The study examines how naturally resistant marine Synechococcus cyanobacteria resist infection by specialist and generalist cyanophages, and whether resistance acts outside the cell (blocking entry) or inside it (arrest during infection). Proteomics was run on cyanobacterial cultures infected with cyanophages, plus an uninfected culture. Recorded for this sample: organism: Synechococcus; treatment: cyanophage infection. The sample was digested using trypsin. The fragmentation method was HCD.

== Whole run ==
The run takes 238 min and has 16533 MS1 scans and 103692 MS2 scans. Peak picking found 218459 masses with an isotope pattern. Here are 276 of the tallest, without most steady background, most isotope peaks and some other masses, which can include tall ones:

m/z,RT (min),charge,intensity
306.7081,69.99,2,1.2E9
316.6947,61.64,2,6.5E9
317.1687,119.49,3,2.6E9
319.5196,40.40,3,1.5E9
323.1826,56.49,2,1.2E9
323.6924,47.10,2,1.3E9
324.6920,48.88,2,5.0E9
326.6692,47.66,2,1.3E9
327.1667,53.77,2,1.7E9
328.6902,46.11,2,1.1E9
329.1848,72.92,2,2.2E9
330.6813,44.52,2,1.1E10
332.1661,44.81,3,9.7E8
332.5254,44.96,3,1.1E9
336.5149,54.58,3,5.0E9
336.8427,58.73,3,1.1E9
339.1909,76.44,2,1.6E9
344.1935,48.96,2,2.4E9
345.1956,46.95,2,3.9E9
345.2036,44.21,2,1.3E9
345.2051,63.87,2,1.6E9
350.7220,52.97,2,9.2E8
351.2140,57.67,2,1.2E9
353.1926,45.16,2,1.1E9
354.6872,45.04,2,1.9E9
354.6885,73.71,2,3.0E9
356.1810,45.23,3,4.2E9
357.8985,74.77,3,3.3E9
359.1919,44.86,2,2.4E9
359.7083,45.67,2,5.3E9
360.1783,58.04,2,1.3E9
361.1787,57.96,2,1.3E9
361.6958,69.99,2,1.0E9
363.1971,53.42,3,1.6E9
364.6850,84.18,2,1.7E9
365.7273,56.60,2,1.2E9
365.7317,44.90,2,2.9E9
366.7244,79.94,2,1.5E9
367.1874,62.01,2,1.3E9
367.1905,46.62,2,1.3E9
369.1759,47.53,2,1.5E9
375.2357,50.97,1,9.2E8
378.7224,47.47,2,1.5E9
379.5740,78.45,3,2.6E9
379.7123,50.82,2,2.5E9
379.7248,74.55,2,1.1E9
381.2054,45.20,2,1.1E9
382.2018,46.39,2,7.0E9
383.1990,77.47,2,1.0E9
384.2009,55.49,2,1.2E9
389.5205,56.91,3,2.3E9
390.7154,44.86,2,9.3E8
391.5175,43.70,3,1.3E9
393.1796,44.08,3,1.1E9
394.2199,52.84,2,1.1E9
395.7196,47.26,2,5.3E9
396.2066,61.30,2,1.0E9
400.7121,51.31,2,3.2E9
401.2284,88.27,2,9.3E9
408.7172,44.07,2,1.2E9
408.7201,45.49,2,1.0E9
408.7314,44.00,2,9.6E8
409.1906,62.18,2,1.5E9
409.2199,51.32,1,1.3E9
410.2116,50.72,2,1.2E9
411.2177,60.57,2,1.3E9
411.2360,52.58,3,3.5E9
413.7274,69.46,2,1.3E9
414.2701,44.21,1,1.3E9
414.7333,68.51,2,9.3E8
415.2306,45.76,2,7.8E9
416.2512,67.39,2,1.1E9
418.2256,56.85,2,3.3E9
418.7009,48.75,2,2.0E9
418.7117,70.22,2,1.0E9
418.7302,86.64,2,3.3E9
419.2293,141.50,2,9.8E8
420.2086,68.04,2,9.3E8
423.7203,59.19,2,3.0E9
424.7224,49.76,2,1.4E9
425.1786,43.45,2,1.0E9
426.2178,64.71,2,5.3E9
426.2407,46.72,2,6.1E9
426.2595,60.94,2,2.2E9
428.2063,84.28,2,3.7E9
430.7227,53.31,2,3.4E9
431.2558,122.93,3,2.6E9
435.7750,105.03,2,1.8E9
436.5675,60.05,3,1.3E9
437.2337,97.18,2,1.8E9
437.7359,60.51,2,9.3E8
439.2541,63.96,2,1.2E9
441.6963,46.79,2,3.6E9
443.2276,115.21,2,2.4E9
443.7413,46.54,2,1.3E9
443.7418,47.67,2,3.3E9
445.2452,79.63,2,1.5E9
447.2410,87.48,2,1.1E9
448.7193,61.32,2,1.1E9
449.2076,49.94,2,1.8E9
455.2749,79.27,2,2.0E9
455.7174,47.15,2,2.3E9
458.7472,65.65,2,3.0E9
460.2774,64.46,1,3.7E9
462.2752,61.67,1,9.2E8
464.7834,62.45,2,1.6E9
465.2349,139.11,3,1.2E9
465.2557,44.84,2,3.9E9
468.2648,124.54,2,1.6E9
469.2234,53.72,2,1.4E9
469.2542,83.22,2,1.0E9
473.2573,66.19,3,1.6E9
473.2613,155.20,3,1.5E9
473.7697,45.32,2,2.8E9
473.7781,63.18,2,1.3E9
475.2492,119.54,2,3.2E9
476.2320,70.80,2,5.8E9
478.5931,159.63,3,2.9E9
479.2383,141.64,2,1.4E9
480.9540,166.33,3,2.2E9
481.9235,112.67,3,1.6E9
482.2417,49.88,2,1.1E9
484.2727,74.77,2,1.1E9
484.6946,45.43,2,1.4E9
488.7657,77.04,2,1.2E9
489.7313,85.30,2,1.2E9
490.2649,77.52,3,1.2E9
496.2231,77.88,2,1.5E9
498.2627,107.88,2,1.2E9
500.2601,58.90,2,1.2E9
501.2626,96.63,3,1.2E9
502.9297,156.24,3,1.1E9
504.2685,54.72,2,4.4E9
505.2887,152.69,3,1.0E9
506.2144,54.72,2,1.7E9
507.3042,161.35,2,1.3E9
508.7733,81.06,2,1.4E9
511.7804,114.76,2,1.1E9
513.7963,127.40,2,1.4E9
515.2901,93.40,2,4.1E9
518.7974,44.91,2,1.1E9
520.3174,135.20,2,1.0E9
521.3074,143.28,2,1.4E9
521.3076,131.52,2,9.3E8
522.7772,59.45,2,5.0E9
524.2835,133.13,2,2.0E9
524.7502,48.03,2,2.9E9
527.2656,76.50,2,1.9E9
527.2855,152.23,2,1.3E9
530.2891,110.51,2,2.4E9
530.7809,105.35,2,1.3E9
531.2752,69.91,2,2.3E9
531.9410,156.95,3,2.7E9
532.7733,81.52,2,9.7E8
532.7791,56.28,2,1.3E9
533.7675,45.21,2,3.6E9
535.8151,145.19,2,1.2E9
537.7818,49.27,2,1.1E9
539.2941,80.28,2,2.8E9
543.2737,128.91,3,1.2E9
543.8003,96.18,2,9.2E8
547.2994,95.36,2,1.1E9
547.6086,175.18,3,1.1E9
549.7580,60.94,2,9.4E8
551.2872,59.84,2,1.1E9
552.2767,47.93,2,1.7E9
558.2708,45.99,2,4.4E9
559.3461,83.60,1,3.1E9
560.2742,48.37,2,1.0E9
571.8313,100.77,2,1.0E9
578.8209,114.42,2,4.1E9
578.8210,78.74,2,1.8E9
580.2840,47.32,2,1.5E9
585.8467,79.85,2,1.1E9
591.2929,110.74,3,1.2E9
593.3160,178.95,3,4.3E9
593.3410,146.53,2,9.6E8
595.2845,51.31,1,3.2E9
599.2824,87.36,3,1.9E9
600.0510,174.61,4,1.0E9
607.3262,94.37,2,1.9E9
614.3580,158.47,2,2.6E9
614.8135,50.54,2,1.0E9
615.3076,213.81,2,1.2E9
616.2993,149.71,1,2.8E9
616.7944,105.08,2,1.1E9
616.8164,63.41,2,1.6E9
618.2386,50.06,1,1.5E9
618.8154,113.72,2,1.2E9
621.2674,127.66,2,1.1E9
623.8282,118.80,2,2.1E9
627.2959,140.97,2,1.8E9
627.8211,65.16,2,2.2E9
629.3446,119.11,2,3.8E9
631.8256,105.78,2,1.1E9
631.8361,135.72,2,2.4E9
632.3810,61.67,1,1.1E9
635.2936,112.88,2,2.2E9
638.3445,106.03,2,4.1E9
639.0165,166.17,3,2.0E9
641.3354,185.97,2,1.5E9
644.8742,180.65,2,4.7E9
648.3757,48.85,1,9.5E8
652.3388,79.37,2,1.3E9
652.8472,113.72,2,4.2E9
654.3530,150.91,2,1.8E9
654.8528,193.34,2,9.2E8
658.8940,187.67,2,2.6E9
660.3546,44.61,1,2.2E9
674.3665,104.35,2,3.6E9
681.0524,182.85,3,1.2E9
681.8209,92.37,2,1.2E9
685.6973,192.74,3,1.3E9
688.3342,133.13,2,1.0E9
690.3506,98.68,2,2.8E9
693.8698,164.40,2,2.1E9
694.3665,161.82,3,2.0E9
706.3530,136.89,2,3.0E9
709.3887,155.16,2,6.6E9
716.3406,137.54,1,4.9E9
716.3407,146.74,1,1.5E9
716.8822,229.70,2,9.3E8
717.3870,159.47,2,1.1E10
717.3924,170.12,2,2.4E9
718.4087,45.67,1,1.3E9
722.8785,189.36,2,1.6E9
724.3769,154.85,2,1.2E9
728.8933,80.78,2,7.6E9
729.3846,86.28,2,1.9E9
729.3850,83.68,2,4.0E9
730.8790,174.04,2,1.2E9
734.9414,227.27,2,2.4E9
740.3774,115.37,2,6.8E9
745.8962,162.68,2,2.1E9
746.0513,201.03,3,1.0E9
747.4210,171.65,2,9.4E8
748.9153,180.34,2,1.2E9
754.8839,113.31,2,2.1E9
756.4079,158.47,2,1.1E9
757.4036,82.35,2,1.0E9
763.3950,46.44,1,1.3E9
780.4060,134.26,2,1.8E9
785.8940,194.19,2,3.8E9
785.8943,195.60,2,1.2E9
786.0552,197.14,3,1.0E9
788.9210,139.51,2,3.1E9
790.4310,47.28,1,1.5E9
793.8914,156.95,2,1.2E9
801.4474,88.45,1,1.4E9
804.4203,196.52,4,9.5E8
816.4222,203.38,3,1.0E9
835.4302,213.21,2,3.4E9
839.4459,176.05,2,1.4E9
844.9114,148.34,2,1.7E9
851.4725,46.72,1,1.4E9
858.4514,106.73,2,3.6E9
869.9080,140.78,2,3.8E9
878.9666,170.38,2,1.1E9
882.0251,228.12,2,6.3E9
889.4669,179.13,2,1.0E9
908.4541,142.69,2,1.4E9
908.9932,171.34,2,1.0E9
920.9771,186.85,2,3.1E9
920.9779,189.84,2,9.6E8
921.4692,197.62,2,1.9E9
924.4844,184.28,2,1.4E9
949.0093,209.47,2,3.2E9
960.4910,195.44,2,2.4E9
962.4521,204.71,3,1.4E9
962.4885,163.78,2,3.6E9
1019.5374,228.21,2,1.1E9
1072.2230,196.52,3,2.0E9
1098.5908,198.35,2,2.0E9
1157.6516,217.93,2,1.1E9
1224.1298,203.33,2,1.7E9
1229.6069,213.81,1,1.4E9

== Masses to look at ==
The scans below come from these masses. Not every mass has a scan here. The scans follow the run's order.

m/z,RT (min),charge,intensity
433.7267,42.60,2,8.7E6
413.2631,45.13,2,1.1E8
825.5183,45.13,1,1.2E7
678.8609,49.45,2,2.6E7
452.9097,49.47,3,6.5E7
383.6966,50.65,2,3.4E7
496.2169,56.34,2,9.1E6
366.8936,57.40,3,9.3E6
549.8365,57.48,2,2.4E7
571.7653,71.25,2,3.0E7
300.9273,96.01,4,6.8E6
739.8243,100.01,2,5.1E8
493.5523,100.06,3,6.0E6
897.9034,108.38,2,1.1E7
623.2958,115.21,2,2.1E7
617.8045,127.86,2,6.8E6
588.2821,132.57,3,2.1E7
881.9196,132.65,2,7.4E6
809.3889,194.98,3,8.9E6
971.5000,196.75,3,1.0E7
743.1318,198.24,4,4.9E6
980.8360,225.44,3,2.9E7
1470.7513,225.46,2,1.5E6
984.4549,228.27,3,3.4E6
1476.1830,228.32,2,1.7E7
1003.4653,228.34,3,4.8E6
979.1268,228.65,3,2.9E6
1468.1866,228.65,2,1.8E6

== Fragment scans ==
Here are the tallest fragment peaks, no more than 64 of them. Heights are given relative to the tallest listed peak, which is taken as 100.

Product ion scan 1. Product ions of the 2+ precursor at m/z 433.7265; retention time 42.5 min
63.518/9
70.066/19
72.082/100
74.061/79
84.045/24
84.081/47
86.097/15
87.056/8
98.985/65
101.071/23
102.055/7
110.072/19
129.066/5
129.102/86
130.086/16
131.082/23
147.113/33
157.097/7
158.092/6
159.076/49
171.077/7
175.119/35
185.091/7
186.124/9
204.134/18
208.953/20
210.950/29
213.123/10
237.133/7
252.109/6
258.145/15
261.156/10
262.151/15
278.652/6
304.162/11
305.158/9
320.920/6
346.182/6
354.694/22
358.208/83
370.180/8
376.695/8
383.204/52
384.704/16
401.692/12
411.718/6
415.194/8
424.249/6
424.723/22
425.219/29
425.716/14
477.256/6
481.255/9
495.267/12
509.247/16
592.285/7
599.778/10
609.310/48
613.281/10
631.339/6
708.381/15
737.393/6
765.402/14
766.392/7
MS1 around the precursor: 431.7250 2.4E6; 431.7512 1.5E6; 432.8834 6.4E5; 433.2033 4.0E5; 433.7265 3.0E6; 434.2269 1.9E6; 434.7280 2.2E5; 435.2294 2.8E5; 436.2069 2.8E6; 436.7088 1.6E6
Marked peaks: 147.11 y1 | 204.13 y2 | 261.16 y3 | 358.21 y4 | 495.27 y5 | 609.31 y6 | 305.16 y6 2+ | 708.38 y7 | 354.69 y7 2+ | 765.40 y8 | 383.20 y8 2+ | 159.08 b2 | 258.15 b3 | 509.25 b5 | 129.10 y1-H2O | 130.09 y1-NH3 | 186.12 y2-H2O | 592.29 y6-NH3 | 346.18 y7-NH3 2+ | 74.06 a1 | 131.08 a2 | 481.26 a5 | 424.72 prec-H2O 2+ | 425.22 prec-NH3 2+ | 157.10 int GV | 252.11 int NH | 70.07 imm(P) | 72.08 imm(V) | 84.08 imm(K-NH3) | 87.06 imm(N) | 110.07 imm(H)
First choice: TGVNHPGGK
Posterior probability: 99%

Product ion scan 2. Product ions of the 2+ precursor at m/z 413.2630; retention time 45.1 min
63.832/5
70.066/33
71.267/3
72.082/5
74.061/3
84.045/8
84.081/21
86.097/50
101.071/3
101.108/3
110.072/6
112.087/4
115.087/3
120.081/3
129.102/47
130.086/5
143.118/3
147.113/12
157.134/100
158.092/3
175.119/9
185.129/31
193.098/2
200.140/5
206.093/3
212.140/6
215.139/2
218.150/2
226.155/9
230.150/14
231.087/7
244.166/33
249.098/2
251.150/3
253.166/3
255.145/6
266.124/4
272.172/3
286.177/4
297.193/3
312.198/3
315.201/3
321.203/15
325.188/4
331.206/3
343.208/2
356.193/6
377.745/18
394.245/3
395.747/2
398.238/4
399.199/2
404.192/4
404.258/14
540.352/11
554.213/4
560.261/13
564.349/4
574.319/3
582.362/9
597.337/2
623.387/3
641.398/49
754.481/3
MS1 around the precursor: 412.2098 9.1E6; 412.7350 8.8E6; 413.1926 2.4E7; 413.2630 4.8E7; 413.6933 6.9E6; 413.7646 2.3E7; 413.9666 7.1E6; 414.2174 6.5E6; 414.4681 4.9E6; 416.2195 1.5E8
Marked peaks: 147.11 y1 | 244.17 y2 | 315.20 y3 | 540.35 y5 | 641.40 y6 | 321.20 y6 2+ | 754.48 y7 | 377.75 y7 2+ | 185.13 b2 | 286.18 b3 | 582.36 b6 | 129.10 y1-H2O | 130.09 y1-NH3 | 226.16 y2-H2O | 297.19 y3-H2O | 394.25 y4-H2O | 623.39 y6-H2O | 312.20 y6-H2O 2+ | 564.35 b6-H2O | 331.21 b7-H2O 2+ | 157.13 a2 | 404.26 prec-H2O 2+ | 212.14 int TK-H2O | 215.14 int LT | 230.15 int TK | 398.24 int TKPA | 70.07 imm(P) | 74.06 imm(T) | 84.08 imm(K-NH3) | 86.10 imm(L/I) | 101.11 imm(K)
First choice: ALTKPAPK
Posterior probability: 99%

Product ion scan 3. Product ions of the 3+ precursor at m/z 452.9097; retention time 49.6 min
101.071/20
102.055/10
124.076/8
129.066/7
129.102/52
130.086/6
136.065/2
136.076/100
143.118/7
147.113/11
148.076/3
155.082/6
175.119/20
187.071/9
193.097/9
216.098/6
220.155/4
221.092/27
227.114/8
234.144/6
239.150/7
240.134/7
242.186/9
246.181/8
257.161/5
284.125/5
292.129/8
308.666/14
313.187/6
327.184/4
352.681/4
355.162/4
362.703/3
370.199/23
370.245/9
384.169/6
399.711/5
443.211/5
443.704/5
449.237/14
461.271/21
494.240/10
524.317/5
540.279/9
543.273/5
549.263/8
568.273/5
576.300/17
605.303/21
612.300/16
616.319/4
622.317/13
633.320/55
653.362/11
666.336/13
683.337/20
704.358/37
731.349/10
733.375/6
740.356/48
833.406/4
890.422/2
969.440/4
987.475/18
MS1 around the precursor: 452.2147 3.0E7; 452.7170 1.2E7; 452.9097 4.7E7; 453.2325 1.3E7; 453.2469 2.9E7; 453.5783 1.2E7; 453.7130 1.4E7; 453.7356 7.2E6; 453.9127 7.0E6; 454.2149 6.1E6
Marked peaks: 147.11 y1 | 246.18 y2 | 461.27 y4 | 576.30 y5 | 633.32 y6 | 704.36 y7 | 352.68 y7 2+ | 833.41 y8 | 890.42 y9 | 987.48 y10 | 494.24 y10 2+ | 622.32 y12 2+ | 242.19 b2 | 370.25 b3 | 524.32 b5 | 653.36 b6 | 327.18 b6 2+ | 362.70 b7 2+ | 129.10 y1-H2O | 130.09 y1-NH3 | 549.26 y11-H2O 2+ | 284.13 int PGE | 355.16 int PGEA | 101.07 imm(Q) | 102.06 imm(E)
First choice: LKQPGEAGDSQVK
Posterior probability: 99%

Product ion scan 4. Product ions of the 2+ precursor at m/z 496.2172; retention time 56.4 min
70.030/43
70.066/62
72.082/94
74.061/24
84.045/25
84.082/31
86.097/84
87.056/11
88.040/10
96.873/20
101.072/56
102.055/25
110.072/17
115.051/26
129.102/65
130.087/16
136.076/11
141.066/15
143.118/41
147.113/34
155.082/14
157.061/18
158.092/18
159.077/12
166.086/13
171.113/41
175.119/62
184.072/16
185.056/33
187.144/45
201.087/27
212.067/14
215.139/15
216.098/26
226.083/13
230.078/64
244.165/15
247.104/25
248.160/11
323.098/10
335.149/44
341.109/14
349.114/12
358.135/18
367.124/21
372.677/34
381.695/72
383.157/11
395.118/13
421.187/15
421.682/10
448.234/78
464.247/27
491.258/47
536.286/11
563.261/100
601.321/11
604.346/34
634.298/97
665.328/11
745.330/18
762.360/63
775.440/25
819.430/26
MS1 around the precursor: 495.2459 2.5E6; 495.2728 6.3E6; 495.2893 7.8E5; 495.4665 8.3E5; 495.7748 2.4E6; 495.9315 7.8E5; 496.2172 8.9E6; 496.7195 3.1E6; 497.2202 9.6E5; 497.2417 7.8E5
Marked peaks: 175.12 y1 | 335.15 y2 | 448.23 y3 | 563.26 y4 | 634.30 y5 | 762.36 y6 | 230.08 b2 | 358.14 b3 | 158.09 y1-NH3 | 745.33 y6-NH3 | 372.68 y6-H2O 2+ | 212.07 b2-H2O | 341.11 b3-NH3 | 88.04 a1 | 84.05 imm(Q-NH3) | 86.10 imm(L/I) | 87.06 imm(N) | 101.07 imm(Q)
First choice: N[+0.9840]NQADLC[+57.0215]R
Posterior probability: 60%
Alternative assignments: NN[+0.9840]QADLC[+57.0215]R 35%
These differ only in where the modification sits.

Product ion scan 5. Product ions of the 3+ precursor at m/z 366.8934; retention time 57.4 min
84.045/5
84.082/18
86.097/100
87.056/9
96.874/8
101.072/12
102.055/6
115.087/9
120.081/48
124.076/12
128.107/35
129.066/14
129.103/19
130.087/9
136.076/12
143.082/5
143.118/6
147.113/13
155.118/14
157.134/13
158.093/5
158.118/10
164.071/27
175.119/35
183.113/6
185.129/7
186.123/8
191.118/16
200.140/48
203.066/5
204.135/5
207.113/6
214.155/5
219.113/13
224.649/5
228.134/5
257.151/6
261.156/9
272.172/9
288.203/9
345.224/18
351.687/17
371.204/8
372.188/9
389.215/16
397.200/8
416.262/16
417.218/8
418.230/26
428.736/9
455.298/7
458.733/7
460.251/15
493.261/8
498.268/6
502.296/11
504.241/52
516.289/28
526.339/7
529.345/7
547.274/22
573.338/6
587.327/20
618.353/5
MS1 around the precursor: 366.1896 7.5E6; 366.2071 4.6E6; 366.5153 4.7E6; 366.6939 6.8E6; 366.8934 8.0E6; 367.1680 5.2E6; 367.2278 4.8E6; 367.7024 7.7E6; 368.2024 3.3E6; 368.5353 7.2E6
Marked peaks: 147.11 y1 | 261.16 y2 | 389.22 y3 | 502.30 y4 | 573.34 y5 | 186.12 b2 | 455.30 b5 | 526.34 b6 | 129.10 y1-H2O | 130.09 y1-NH3 | 371.20 y3-H2O | 372.19 y3-NH3 | 84.05 imm(Q-NH3) | 84.08 imm(K-NH3) | 86.10 imm(L/I) | 87.06 imm(N) | 101.07 imm(Q)
First choice: GKVVAAALQNK
Posterior probability: 99%

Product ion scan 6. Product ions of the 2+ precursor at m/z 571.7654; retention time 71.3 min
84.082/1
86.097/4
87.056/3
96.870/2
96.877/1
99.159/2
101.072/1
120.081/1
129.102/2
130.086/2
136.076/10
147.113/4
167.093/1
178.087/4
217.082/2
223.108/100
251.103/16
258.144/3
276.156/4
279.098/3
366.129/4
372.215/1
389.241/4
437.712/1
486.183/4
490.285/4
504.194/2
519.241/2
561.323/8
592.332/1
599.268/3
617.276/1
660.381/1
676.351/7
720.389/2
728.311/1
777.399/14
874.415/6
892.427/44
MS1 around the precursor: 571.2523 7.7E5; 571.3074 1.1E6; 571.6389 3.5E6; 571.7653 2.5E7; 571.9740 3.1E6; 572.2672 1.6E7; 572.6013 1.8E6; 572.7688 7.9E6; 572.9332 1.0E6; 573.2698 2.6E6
Marked peaks: 147.11 y1 | 276.16 y2 | 389.24 y3 | 490.29 y4 | 561.32 y5 | 676.35 y6 | 777.40 y7 | 892.43 y8 | 251.10 b2 | 366.13 b3 | 129.10 y1-H2O | 130.09 y1-NH3 | 258.14 y2-H2O | 372.22 y3-NH3 | 874.42 y8-H2O | 437.71 y8-H2O 2+ | 519.24 y9-H2O 2+ | 223.11 a2 | 217.08 int DT | 279.10 int YD | 84.08 imm(K-NH3) | 86.10 imm(L/I) | 136.08 imm(Y)
First choice: SYDTDATIEK
Posterior probability: 99%

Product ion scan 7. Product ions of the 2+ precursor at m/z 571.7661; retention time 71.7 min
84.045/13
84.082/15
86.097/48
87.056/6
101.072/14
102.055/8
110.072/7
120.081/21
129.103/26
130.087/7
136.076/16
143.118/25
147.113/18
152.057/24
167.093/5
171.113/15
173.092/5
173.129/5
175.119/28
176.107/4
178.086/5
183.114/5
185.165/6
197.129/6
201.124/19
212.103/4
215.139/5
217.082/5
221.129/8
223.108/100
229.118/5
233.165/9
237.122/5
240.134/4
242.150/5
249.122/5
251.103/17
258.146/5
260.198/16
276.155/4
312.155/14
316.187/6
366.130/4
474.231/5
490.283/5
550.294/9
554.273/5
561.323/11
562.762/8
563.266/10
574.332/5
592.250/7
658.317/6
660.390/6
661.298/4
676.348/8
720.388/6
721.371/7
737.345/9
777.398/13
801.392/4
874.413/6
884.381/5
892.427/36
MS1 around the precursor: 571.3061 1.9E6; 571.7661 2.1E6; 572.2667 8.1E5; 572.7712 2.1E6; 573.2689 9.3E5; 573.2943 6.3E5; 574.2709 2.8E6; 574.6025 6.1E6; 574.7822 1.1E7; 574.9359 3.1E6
Same precursor as scan 6 and at about the same time. Recurring here: that scan's b3, y1, y2, y4, y5, y6, y7 and y8.
Marked peaks: 147.11 y1 | 276.16 y2 | 490.28 y4 | 561.32 y5 | 676.35 y6 | 777.40 y7 | 892.43 y8 | 251.10 b2 | 366.13 b3 | 129.10 y1-H2O | 130.09 y1-NH3 | 258.15 y2-H2O | 874.41 y8-H2O | 223.11 a2 | 562.76 prec-H2O 2+ | 173.09 int AT | 197.13 int TI-H2O | 215.14 int TI | 217.08 int DT | 84.05 imm(E-H2O) | 84.08 imm(K-NH3) | 86.10 imm(L/I) | 102.06 imm(E) | 136.08 imm(Y) | 563.27 prec-H2O 2+ iso1
First choice: SYDTDATIEK
Posterior probability: 99%

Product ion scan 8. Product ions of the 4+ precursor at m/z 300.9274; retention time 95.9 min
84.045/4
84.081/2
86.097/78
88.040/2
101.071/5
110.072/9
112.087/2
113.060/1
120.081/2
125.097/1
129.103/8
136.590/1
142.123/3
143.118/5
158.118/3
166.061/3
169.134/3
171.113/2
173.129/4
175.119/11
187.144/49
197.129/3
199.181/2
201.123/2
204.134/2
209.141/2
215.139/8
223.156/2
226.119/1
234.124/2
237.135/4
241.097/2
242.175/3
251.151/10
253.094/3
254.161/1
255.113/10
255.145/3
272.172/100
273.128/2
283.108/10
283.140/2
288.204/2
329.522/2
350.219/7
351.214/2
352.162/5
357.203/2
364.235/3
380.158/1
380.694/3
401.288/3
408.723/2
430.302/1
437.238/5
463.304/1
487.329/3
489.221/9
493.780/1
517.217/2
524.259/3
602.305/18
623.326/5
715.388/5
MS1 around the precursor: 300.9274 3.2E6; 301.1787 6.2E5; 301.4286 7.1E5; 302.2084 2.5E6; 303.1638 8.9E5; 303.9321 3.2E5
Marked peaks: 175.12 y1 | 272.17 y2 | 136.59 y2 2+ | 524.26 y4 | 623.33 y5 | 380.69 y6 2+ | 437.24 y7 2+ | 493.78 y8 2+ | 329.52 y8 3+ | 215.14 b2 | 254.16 y2-H2O | 255.15 y2-NH3 | 197.13 b2-H2O | 187.14 a2 | 209.14 int HV-CO | 223.16 int LH-CO | 237.14 int HV | 251.15 int LH | 253.09 int HD | 350.22 int LHV | 352.16 int VHD | 364.24 int LLH | 463.30 int LLHV | 489.22 int HVHD | 86.10 imm(L/I) | 88.04 imm(D) | 110.07 imm(H) | 112.09 imm(R-NH3)
First choice: ITLLHVHDPR
Posterior probability: 99%

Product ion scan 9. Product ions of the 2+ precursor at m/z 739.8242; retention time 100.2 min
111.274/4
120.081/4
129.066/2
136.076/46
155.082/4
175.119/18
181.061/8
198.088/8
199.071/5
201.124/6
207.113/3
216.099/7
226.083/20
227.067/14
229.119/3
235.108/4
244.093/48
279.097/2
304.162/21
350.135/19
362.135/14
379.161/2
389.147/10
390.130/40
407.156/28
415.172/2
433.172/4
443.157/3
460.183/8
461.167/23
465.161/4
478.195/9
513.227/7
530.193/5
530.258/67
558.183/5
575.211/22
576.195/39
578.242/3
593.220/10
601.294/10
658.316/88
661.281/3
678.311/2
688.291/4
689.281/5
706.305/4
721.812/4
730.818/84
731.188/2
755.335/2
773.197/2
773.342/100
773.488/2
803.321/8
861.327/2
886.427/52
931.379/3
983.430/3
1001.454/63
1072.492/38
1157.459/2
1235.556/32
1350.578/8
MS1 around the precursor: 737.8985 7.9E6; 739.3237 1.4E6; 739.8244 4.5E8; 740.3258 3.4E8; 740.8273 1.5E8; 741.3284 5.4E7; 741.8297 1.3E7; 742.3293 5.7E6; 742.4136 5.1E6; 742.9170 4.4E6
Marked peaks: 175.12 y1 | 304.16 y2 | 530.26 y4 | 601.29 y5 | 658.32 y6 | 773.34 y7 | 886.43 y8 | 1001.45 y9 | 1072.49 y10 | 1235.56 y11 | 1350.58 y12 | 244.09 b2 | 407.16 b3 | 478.20 b4 | 593.22 b5 | 706.31 b6 | 513.23 y4-NH3 | 755.34 y7-H2O | 226.08 b2-H2O | 227.07 b2-NH3 | 389.15 b3-H2O | 390.13 b3-NH3 | 460.18 b4-H2O | 461.17 b4-NH3 | 575.21 b5-H2O | 576.20 b5-NH3 | 688.29 b6-H2O | 689.28 b6-NH3 | 803.32 b7-H2O | 861.33 b8-NH3 | 931.38 b9-H2O | 216.10 a2 | 379.16 a3 | 678.31 a6 | 730.82 prec-H2O 2+ | 129.07 int GA | 201.12 int DI-CO | 207.11 int YA-CO | 229.12 int DI | 235.11 int YA | 279.10 int DY | 350.14 int DYA | 465.16 int DYAD | 136.08 imm(Y)
First choice: QDYADIDGAPEER
Posterior probability: 99%

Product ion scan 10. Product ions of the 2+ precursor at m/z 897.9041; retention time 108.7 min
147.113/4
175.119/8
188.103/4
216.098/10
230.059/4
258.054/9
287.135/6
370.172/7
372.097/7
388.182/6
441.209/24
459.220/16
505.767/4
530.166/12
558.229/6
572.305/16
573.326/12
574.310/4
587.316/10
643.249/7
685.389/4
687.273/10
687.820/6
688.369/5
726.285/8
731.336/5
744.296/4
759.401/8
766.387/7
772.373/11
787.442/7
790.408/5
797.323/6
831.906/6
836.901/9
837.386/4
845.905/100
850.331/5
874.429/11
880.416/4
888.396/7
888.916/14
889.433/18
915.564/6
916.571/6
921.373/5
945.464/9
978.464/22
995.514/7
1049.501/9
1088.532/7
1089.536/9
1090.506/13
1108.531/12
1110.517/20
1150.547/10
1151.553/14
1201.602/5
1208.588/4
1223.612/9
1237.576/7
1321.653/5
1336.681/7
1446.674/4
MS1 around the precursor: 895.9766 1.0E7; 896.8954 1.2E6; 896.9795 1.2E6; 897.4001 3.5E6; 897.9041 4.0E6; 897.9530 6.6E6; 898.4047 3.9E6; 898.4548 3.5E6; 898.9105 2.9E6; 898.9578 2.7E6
Marked peaks: 175.12 y1 | 688.37 y6 | 759.40 y7 | 874.43 y8 | 945.46 y9 | 1108.53 y10 | 1237.58 y11 | 687.82 y12 2+ | 731.34 y13 2+ | 558.23 b5 | 687.27 b6 | 850.33 b7 | 921.37 b8 | 1090.51 y10-H2O
First choice: FADSHEYAN[+0.9840]ADGELVR
Posterior probability: 99%

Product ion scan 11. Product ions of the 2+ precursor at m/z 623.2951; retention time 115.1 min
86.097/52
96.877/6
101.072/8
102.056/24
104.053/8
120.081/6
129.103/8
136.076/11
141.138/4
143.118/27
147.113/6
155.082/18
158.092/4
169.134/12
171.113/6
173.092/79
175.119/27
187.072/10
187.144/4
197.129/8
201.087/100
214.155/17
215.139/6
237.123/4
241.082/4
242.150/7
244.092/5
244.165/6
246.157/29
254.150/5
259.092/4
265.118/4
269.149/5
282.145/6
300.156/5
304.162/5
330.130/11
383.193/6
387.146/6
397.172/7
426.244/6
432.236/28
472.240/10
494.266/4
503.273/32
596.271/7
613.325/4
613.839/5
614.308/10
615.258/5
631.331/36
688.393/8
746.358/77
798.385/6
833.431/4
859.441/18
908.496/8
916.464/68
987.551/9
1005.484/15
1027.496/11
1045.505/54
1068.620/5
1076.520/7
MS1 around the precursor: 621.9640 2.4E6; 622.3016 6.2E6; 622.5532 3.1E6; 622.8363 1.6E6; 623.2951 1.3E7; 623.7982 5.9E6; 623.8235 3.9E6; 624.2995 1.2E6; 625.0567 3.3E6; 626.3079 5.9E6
Marked peaks: 175.12 y1 | 246.16 y2 | 432.24 y3 | 503.27 y4 | 631.33 y5 | 746.36 y6 | 859.44 y7 | 916.46 y8 | 1045.51 y9 | 201.09 b2 | 330.13 b3 | 615.26 b6 | 158.09 y1-NH3 | 614.31 y5-NH3 | 1027.50 y9-H2O | 173.09 a2 | 143.12 int GL-CO | 171.11 int GL | 187.07 int EG | 241.08 int EE-H2O | 244.09 int DQ | 259.09 int EE | 282.15 int EGL-H2O | 300.16 int EGL | 86.10 imm(L/I) | 101.07 imm(Q) | 102.06 imm(E)
First choice: AEEGLDQAWAR
Posterior probability: 99%

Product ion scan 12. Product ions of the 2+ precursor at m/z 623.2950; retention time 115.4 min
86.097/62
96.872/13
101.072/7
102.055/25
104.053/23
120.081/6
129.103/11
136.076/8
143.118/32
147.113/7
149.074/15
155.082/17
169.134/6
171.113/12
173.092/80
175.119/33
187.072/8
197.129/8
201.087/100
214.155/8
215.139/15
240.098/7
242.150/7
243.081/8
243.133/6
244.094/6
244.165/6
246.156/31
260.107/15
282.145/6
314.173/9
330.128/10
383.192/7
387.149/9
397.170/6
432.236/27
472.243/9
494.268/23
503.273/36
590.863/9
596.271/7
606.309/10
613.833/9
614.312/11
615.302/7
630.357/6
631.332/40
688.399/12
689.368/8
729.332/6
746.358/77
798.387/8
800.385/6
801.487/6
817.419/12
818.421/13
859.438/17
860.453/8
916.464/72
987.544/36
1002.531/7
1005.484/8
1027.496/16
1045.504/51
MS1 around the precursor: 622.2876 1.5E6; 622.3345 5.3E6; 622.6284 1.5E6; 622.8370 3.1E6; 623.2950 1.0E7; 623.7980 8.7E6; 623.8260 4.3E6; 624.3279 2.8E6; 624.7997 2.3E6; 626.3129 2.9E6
Same precursor as scan 11 and at about the same time. Recurring here: that scan's y2, y3, y4, y5, y6, y7, y8 and y9.
Marked peaks: 175.12 y1 | 246.16 y2 | 432.24 y3 | 503.27 y4 | 631.33 y5 | 746.36 y6 | 859.44 y7 | 916.46 y8 | 1045.50 y9 | 201.09 b2 | 330.13 b3 | 387.15 b4 | 729.33 y6-NH3 | 1027.50 y9-H2O | 173.09 a2 | 143.12 int GL-CO | 171.11 int GL | 187.07 int EG | 244.09 int DQ | 86.10 imm(L/I) | 101.07 imm(Q) | 102.06 imm(E)
First choice: AEEGLDQAWAR
Posterior probability: 99%

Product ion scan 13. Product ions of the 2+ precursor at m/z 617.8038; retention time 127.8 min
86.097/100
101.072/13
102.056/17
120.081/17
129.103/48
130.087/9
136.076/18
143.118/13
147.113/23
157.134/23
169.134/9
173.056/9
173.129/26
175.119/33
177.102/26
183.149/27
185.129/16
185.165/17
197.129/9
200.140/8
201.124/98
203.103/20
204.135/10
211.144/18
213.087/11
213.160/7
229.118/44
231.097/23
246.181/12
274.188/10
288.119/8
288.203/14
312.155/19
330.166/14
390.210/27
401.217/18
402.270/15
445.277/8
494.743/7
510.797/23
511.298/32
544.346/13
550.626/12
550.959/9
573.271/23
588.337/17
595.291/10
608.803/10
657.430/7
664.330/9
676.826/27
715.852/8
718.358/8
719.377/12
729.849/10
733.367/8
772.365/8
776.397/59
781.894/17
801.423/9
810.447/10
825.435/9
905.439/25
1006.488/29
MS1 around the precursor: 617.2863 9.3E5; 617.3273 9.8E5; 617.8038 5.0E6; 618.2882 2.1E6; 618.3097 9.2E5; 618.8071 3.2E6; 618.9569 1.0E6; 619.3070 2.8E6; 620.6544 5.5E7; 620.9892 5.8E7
Marked peaks: 147.11 y1 | 246.18 y2 | 402.27 y4 | 588.34 y6 | 719.38 y7 | 776.40 y8 | 905.44 y9 | 1006.49 y10 | 229.12 b2 | 330.17 b3 | 129.10 y1-H2O | 130.09 y1-NH3 | 494.74 y10-H2O 2+ | 312.16 b3-H2O | 201.12 a2 | 608.80 prec-H2O 2+ | 288.12 int TEG | 86.10 imm(L/I) | 102.06 imm(E)
First choice: DLTEGMADGVVK
Posterior probability: 99%

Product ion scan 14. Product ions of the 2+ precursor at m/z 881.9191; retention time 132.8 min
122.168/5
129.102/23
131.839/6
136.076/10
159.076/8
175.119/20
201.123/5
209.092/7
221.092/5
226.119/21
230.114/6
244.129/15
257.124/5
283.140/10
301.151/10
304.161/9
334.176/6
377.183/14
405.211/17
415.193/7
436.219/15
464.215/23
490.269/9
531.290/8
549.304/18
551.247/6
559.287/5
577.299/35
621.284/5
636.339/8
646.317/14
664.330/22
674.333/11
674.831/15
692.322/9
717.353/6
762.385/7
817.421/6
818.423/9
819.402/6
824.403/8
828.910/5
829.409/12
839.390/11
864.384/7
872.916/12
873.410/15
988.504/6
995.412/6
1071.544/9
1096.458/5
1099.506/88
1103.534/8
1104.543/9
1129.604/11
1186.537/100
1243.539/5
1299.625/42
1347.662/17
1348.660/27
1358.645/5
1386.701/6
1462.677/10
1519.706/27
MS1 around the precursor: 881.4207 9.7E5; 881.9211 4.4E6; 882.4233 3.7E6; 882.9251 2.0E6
Marked peaks: 175.12 y1 | 304.16 y2 | 405.21 y3 | 621.28 y5 | 692.32 y6 | 839.39 y7 | 1099.51 y9 | 1186.54 y10 | 1299.63 y11 | 1462.68 y12 | 1519.71 y13 | 824.40 y14 2+ | 244.13 b2 | 301.15 b3 | 464.22 b4 | 577.30 b5 | 664.33 b6 | 226.12 b2-H2O | 283.14 b3-H2O | 559.29 b5-H2O | 646.32 b6-H2O | 436.22 a4 | 549.30 a5 | 636.34 a6 | 872.92 prec-H2O 2+ | 873.41 prec-NH3 2+ | 201.12 int IS | 221.09 int GY | 334.18 int GYI | 136.08 imm(Y)
First choice: DKGYISPYFATDTER
Posterior probability: 99%

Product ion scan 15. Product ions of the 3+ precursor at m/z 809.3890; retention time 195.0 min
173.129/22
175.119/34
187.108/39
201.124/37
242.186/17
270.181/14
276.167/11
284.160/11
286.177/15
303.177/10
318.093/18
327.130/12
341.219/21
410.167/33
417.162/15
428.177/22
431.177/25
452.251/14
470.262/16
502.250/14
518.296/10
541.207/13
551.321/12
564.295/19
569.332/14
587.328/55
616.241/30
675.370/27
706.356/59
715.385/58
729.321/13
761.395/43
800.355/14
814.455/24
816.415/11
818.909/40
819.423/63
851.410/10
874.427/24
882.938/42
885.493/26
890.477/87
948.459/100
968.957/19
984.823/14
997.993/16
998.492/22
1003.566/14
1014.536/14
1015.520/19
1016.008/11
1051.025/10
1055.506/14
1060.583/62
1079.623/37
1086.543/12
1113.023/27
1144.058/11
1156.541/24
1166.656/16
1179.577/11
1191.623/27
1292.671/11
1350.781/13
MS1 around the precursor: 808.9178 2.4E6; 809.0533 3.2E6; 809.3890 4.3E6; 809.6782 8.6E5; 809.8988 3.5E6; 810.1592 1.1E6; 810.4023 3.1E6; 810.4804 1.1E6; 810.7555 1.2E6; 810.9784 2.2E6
Marked peaks: 175.12 y1 | 675.37 y11 2+ | 761.40 y13 2+ | 818.91 y14 2+ | 882.94 y15 2+ | 948.46 y16 2+ | 997.99 y17 2+ | 1055.51 y18 2+ | 1113.02 y19 2+ | 1156.54 y20 2+ | 201.12 b2 | 431.18 b4 | 874.43 y15-NH3 2+ | 173.13 a2 | 318.09 int SDD | 417.16 int SDDV | 998.49 y17 2+ iso1
First choice: LSDDVMQDGDSVLVFNFRPDR picked at isotope +1
Posterior probability: 99%

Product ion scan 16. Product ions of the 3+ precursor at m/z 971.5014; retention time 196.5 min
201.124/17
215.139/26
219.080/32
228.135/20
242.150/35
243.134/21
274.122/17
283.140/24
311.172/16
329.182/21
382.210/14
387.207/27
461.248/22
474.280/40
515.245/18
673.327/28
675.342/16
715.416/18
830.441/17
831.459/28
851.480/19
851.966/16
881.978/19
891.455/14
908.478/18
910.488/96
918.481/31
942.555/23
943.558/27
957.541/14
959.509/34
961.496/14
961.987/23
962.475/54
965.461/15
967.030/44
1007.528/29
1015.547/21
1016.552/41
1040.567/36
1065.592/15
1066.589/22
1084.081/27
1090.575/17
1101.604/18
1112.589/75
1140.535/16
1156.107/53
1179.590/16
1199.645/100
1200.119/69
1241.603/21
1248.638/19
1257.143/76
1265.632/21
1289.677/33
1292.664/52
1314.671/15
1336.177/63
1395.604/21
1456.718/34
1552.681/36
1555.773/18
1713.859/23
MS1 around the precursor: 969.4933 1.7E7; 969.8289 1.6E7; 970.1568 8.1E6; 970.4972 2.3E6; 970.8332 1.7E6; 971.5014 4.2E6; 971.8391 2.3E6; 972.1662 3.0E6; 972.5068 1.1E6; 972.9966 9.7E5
Marked peaks: 474.28 y4 | 1007.53 y9 | 881.98 y17 2+ | 910.49 y18 2+ | 967.03 y19 2+ | 1040.57 y20 2+ | 1084.08 y21 2+ | 1112.59 y22 2+ | 1156.11 y23 2+ | 1257.14 y25 2+ | 1292.66 y26 2+ | 1336.18 y27 2+ | 242.15 b3 | 329.18 b4 | 515.25 b6 | 311.17 b4-H2O | 382.21 b5-H2O | 201.12 int SL | 215.14 int EL-CO | 228.14 int IGG | 243.13 int EL
First choice: AAVSADSSGSFIGGGELASLKSFIADGNKR
Posterior probability: 90%

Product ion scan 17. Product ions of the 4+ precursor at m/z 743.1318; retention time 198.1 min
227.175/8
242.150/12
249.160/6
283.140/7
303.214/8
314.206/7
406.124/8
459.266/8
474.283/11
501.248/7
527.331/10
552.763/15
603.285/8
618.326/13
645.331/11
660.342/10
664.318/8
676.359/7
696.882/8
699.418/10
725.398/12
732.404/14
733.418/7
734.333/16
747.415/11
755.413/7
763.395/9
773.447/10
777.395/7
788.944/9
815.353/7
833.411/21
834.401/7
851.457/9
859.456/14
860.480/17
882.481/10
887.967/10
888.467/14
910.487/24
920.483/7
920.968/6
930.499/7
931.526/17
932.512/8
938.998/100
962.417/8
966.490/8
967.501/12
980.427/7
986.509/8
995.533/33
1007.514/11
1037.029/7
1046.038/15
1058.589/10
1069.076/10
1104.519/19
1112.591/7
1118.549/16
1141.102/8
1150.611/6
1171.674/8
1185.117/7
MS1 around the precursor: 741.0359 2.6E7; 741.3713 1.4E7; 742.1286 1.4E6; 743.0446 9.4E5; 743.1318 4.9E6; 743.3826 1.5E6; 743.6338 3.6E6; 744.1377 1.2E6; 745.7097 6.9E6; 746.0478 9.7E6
Relative to scan 16, this peptide measures about 57.02 Da heavier. The peaks in common include that scan's b3 and y4. Moved by the same mass, divided by the ion's charge: scan 16's y17 2+ to 910.49, y18 2+ to 939.00, y19 2+ to 995.53, y20 2+ to 1069.08, y21 2+ to 1112.59.
Marked peaks: 303.21 y2 | 474.28 y4 | 660.34 y6 | 696.88 y12 2+ | 732.40 y13 2+ | 788.94 y14 2+ | 910.49 y17 2+ | 939.00 y18 2+ | 995.53 y19 2+ | 1069.08 y20 2+ | 1112.59 y21 2+ | 1141.10 y22 2+ | 242.15 b3 | 980.43 b11 | 755.41 y7-H2O | 815.35 b10-H2O | 962.42 b11-H2O
First choice: AAVSADSSGSFIGGGELASLK[+57.0215]SFIADGNKR
Posterior probability: 70%

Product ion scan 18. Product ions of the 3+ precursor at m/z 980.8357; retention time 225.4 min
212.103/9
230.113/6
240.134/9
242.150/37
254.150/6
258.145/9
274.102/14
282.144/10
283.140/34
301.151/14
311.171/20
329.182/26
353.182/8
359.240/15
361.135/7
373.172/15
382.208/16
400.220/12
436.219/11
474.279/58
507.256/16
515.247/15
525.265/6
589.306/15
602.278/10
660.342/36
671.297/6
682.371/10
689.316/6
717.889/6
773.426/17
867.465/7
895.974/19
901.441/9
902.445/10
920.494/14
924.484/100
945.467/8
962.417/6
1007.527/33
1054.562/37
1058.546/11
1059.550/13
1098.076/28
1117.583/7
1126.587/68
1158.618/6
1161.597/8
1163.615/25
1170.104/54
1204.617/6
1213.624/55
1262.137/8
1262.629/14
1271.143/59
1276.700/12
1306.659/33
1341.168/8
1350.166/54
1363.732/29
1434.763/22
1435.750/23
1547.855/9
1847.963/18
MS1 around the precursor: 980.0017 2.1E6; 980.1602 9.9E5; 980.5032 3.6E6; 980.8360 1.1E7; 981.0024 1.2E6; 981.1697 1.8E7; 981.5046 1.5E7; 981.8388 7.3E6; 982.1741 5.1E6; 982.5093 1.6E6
Against scan 16, the neutral mass is about 28.00 Da heavier. The peaks in common include that scan's b3, b4, b6, y4 and y9. Shifted by that mass, divided by the ion's charge: scan 16's y17 2+ to 895.97, y18 2+ to 924.48, y20 2+ to 1054.56, y21 2+ to 1098.08, y22 2+ to 1126.59.
Marked peaks: 474.28 y4 | 589.31 y5 | 660.34 y6 | 773.43 y7 | 920.49 y8 | 1007.53 y9 | 1163.62 y10 | 1276.70 y11 | 1363.73 y12 | 682.37 y12 2+ | 1434.76 y13 | 717.89 y13 2+ | 1547.86 y14 | 867.47 y16 2+ | 895.97 y17 2+ | 1847.96 y18 | 924.48 y18 2+ | 1054.56 y20 2+ | 1098.08 y21 2+ | 1126.59 y22 2+ | 1170.10 y23 2+ | 1213.62 y24 2+ | 1271.14 y25 2+ | 1306.66 y26 2+ | 1350.17 y27 2+ | 242.15 b3 | 329.18 b4 | 400.22 b5 | 515.25 b6 | 602.28 b7 | 689.32 b8 | 1117.58 y22-H2O 2+ | 1161.60 y23-NH3 2+ | 1204.62 y24-H2O 2+ | 1262.14 y25-H2O 2+ | 1341.17 y27-H2O 2+ | 311.17 b4-H2O | 382.21 b5-H2O | 671.30 b8-H2O | 962.42 b11-H2O | 240.13 int AVS-H2O | 258.15 int AVS | 274.10 int SAD | 361.14 int SADS | 373.17 int VSAD | 1262.63 y25-H2O 2+ iso1
First choice: AAVSADSSGSFIGGGELASLK[+27.9949]SFIADGNKR
Posterior probability: 90%

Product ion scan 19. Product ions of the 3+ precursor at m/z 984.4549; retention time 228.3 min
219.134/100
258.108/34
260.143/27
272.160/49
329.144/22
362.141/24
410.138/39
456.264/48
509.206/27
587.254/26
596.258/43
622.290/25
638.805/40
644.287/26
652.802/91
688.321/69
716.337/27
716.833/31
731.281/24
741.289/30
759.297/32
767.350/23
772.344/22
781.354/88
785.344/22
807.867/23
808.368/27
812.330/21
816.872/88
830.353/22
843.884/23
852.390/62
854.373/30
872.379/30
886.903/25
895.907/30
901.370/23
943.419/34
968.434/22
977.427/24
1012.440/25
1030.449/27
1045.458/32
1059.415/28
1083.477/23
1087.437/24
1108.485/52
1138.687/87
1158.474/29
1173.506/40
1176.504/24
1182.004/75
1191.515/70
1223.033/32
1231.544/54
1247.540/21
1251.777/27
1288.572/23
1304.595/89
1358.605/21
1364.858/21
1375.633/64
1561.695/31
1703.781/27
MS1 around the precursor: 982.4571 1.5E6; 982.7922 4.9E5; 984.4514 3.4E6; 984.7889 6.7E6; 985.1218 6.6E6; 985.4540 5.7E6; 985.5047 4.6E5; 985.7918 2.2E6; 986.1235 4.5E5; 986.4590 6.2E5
Marked peaks: 219.13 y2 | 260.14 b2 | 456.26 b4 | 1191.52 b11 | 596.26 b11 2+ | 1304.60 b12 | 652.80 b12 2+ | 1375.63 b13 | 688.32 b13 2+ | 716.83 b14 2+ | 1561.70 b15 | 781.35 b15 2+ | 816.87 b16 2+ | 1703.78 b17 | 852.39 b17 2+ | 895.91 b18 2+ | 1108.49 b21 2+ | 1182.00 b22 2+ | 1231.54 b23 2+ | 272.16 y3-H2O | 1173.51 b11-H2O | 587.25 b11-H2O 2+ | 644.29 b12-NH3 2+ | 1358.61 b13-NH3 | 772.34 b15-H2O 2+ | 807.87 b16-H2O 2+ | 843.88 b17-NH3 2+ | 886.90 b18-H2O 2+ | 968.43 b19-H2O 2+ | 1223.03 b23-NH3 2+ | 258.11 int AGE | 329.14 int AGEA | 362.14 int DM[+15.9949]V | 410.14 int FDM[+15.9949] | 509.21 int FDM[+15.9949]V | 808.37 b16-H2O 2+ iso1
First choice: KMPVTTGDC[+57.0215]SNIAGEAASYFDM[+15.9949]VISAIS
Posterior probability: 99%

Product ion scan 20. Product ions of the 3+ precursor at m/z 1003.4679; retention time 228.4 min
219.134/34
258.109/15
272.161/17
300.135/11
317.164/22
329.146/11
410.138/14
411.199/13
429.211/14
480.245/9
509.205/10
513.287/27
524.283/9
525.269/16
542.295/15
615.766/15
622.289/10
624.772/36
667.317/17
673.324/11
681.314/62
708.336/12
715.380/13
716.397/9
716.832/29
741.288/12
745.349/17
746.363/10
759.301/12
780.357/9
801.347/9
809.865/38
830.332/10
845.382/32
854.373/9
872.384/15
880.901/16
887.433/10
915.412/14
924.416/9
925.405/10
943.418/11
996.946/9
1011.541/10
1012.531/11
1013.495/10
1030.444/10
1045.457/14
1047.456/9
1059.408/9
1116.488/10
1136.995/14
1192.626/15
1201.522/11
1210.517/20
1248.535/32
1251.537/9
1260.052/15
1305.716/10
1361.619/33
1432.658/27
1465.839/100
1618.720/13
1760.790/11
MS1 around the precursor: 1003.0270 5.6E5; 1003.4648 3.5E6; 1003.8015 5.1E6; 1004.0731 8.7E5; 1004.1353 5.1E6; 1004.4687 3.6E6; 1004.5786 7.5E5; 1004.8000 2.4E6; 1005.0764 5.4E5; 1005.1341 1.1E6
Compared with scan 19, the neutral mass is about 57.04 Da heavier. Recurring here: scan 19's y2. Moved by the same mass, divided by the ion's charge: scan 19's b11 to 1248.54, b11 2+ to 624.77, b12 to 1361.62, b12 2+ to 681.31, b13 to 1432.66.
Marked peaks: 219.13 y2 | 317.16 b2 | 513.29 b4 | 715.38 b6 | 887.43 b8 | 1047.46 b9 | 1248.54 b11 | 624.77 b11 2+ | 1361.62 b12 | 681.31 b12 2+ | 1432.66 b13 | 716.83 b13 2+ | 745.35 b14 2+ | 1618.72 b15 | 809.87 b15 2+ | 845.38 b16 2+ | 1760.79 b17 | 880.90 b17 2+ | 924.42 b18 2+ | 1137.00 b21 2+ | 1210.52 b22 2+ | 1260.05 b23 2+ | 272.16 y3-H2O | 300.14 b2-NH3 | 1116.49 b10-H2O | 615.77 b11-H2O 2+ | 801.35 b15-NH3 2+ | 872.38 b17-NH3 2+ | 915.41 b18-H2O 2+ | 996.95 b19-H2O 2+ | 1251.54 b23-NH3 2+ | 258.11 int AGE | 329.15 int AGEA | 410.14 int FDM[+15.9949] | 509.21 int FDM[+15.9949]V
First choice: [+57.0215]-KMPVTTGDC[+57.0215]SNIAGEAASYFDM[+15.9949]VISAIS
Posterior probability: 65%
Alternative assignments: K[+57.0215]MPVTTGDC[+57.0215]SNIAGEAASYFDM[+15.9949]VISAIS 5%
These differ only in where the modification sits.

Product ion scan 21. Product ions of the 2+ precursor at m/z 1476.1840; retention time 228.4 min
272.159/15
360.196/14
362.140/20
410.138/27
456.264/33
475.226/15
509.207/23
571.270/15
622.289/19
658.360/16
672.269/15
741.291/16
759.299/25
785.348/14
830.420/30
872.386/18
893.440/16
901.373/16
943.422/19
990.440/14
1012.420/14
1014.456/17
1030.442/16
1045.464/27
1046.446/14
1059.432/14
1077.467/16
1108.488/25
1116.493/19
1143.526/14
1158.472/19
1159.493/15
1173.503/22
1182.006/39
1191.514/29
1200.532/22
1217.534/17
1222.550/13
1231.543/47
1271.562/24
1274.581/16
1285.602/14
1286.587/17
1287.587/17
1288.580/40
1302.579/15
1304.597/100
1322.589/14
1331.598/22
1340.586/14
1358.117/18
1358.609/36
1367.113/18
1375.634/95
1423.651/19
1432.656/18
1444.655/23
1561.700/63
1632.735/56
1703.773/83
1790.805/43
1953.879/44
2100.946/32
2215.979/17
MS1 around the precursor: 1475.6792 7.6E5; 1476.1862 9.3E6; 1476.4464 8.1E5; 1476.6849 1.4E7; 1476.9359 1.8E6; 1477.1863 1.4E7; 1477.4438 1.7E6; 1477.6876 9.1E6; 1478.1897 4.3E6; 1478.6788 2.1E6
Same neutral mass as scan 19, at another charge and at about the same time. The peaks in common include that scan's b11, b12, b13, b15, b17, b21 2+, b22 2+ and b23 2+.
Marked peaks: 456.26 b4 | 658.36 b6 | 990.44 b9 | 1077.47 b10 | 1191.51 b11 | 1304.60 b12 | 1375.63 b13 | 1432.66 b14 | 1561.70 b15 | 1632.74 b16 | 1703.77 b17 | 1790.81 b18 | 1953.88 b19 | 2100.95 b20 | 2215.98 b21 | 1108.49 b21 2+ | 1182.01 b22 2+ | 1231.54 b23 2+ | 1331.60 b25 2+ | 1367.11 b26 2+ | 1423.65 b27 2+ | 272.16 y3-H2O | 1173.50 b11-H2O | 1286.59 b12-H2O | 1358.61 b13-NH3 | 1322.59 b25-H2O 2+ | 1358.12 b26-H2O 2+ | 360.20 int M[+15.9949]VI | 362.14 int DM[+15.9949]V | 410.14 int FDM[+15.9949] | 475.23 int DM[+15.9949]VI | 509.21 int FDM[+15.9949]V | 571.27 int PVTTGD | 1287.59 b12-H2O iso1
First choice: KMPVTTGDC[+57.0215]SNIAGEAASYFDM[+15.9949]VISAIS
Posterior probability: 99%

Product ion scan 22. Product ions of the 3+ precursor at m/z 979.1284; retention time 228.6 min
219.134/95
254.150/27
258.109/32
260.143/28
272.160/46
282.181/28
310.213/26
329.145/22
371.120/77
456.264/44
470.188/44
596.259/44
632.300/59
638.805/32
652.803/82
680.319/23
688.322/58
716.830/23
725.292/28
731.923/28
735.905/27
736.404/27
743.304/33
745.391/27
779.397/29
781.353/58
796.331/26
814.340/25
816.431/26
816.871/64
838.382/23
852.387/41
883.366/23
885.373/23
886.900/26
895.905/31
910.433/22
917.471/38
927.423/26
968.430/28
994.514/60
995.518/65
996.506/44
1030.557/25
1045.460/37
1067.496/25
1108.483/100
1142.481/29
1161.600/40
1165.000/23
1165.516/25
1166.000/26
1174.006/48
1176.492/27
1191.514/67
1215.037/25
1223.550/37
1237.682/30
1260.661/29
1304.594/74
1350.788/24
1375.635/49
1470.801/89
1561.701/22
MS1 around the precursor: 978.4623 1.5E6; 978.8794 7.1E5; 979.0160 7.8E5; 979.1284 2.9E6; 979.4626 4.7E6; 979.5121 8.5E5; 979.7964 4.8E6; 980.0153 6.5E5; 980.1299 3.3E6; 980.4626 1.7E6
Relative to scan 19, the neutral mass is about 15.98 Da lighter. Recurring here: scan 19's b14 2+, b15, b15 2+, b16 2+, b17 2+, b18 2+, b21 2+ and y2. Moved by the same mass, divided by the ion's charge: that scan's b22 2+ to 1174.01, b23 2+ to 1223.55.
Marked peaks: 219.13 y2 | 260.14 b2 | 456.26 b4 | 1191.51 b11 | 596.26 b11 2+ | 1304.59 b12 | 652.80 b12 2+ | 1375.64 b13 | 688.32 b13 2+ | 716.83 b14 2+ | 1561.70 b15 | 781.35 b15 2+ | 816.87 b16 2+ | 852.39 b17 2+ | 895.91 b18 2+ | 1108.48 b21 2+ | 1174.01 b22 2+ | 1223.55 b23 2+ | 272.16 y3-H2O | 886.90 b18-H2O 2+ | 968.43 b19-H2O 2+ | 1165.00 b22-H2O 2+ | 1215.04 b23-NH3 2+ | 258.11 int AGE | 329.15 int AGEA
First choice: KMPVTTGDC[+57.0215]SNIAGEAASYFDMVISAIS
Posterior probability: 99%

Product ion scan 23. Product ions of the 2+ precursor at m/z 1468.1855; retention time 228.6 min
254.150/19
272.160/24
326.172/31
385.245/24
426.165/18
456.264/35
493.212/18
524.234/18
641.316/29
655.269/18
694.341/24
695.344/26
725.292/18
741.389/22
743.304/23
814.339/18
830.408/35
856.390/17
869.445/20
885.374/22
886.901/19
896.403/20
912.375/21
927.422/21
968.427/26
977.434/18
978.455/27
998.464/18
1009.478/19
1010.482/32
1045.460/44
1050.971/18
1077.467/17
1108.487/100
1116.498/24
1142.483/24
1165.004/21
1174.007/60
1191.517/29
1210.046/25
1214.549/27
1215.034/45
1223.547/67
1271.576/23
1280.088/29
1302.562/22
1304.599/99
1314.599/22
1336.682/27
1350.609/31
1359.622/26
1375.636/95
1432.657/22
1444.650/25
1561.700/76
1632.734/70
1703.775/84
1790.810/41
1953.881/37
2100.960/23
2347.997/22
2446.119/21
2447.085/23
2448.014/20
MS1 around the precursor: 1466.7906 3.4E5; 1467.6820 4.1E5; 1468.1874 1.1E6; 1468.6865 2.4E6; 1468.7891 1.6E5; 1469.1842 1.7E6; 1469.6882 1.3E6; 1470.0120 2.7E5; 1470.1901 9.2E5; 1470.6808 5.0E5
The same neutral mass as scan 22, at another charge and at about the same time. Recurring here: scan 22's b4, b11, b12, b13, b15, b21 2+, b22 2+ and b23 2+.
Marked peaks: 456.26 b4 | 830.41 b8 | 1077.47 b10 | 1191.52 b11 | 1304.60 b12 | 1375.64 b13 | 1432.66 b14 | 1561.70 b15 | 1632.73 b16 | 1703.78 b17 | 1790.81 b18 | 1953.88 b19 | 977.43 b19 2+ | 2100.96 b20 | 1050.97 b20 2+ | 1108.49 b21 2+ | 1174.01 b22 2+ | 1223.55 b23 2+ | 1280.09 b24 2+ | 272.16 y3-H2O | 886.90 b18-H2O 2+ | 968.43 b19-H2O 2+ | 1165.00 b22-H2O 2+ | 1214.55 b23-H2O 2+ | 1215.03 b23-NH3 2+ | 1271.58 b24-NH3 2+ | 1314.60 b25-H2O 2+ | 1350.61 b26-NH3 2+ | 385.25 int ISAI | 426.17 int YFD | 493.21 int FDMV
First choice: KMPVTTGDC[+57.0215]SNIAGEAASYFDMVISAIS
Posterior probability: 99%

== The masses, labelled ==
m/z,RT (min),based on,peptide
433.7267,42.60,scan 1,TGVNHPGGK
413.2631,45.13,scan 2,ALTKPAPK
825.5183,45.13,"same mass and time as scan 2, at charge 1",ALTKPAPK
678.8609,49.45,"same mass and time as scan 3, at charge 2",LKQPGEAGDSQVK
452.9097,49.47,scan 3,LKQPGEAGDSQVK
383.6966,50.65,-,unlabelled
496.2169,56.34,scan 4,N[+0.9840]NQADLC[+57.0215]R (site uncertain)
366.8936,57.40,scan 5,GKVVAAALQNK
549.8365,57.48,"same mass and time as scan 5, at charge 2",GKVVAAALQNK
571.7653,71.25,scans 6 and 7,SYDTDATIEK
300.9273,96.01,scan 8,ITLLHVHDPR
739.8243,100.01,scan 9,QDYADIDGAPEER
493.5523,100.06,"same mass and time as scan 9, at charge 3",QDYADIDGAPEER
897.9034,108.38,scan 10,FADSHEYAN[+0.9840]ADGELVR
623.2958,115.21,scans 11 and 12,AEEGLDQAWAR
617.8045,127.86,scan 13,DLTEGMADGVVK
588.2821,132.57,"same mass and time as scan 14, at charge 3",DKGYISPYFATDTER
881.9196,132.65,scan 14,DKGYISPYFATDTER
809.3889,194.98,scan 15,LSDDVMQDGDSVLVFNFRPDR picked at isotope +1
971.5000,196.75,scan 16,AAVSADSSGSFIGGGELASLKSFIADGNKR
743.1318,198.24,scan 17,AAVSADSSGSFIGGGELASLK[+57.0215]SFIADGNKR (uncertain)
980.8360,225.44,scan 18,AAVSADSSGSFIGGGELASLK[+27.9949]SFIADGNKR
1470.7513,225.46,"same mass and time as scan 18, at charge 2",AAVSADSSGSFIGGGELASLK[+27.9949]SFIADGNKR
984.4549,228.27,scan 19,KMPVTTGDC[+57.0215]SNIAGEAASYFDM[+15.9949]VISAIS
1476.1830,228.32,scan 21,KMPVTTGDC[+57.0215]SNIAGEAASYFDM[+15.9949]VISAIS
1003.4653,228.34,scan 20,[+57.0215]-KMPVTTGDC[+57.0215]SNIAGEAASYFDM[+15.9949]VISAIS (uncertain)
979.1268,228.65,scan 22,KMPVTTGDC[+57.0215]SNIAGEAASYFDMVISAIS
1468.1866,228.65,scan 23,KMPVTTGDC[+57.0215]SNIAGEAASYFDMVISAIS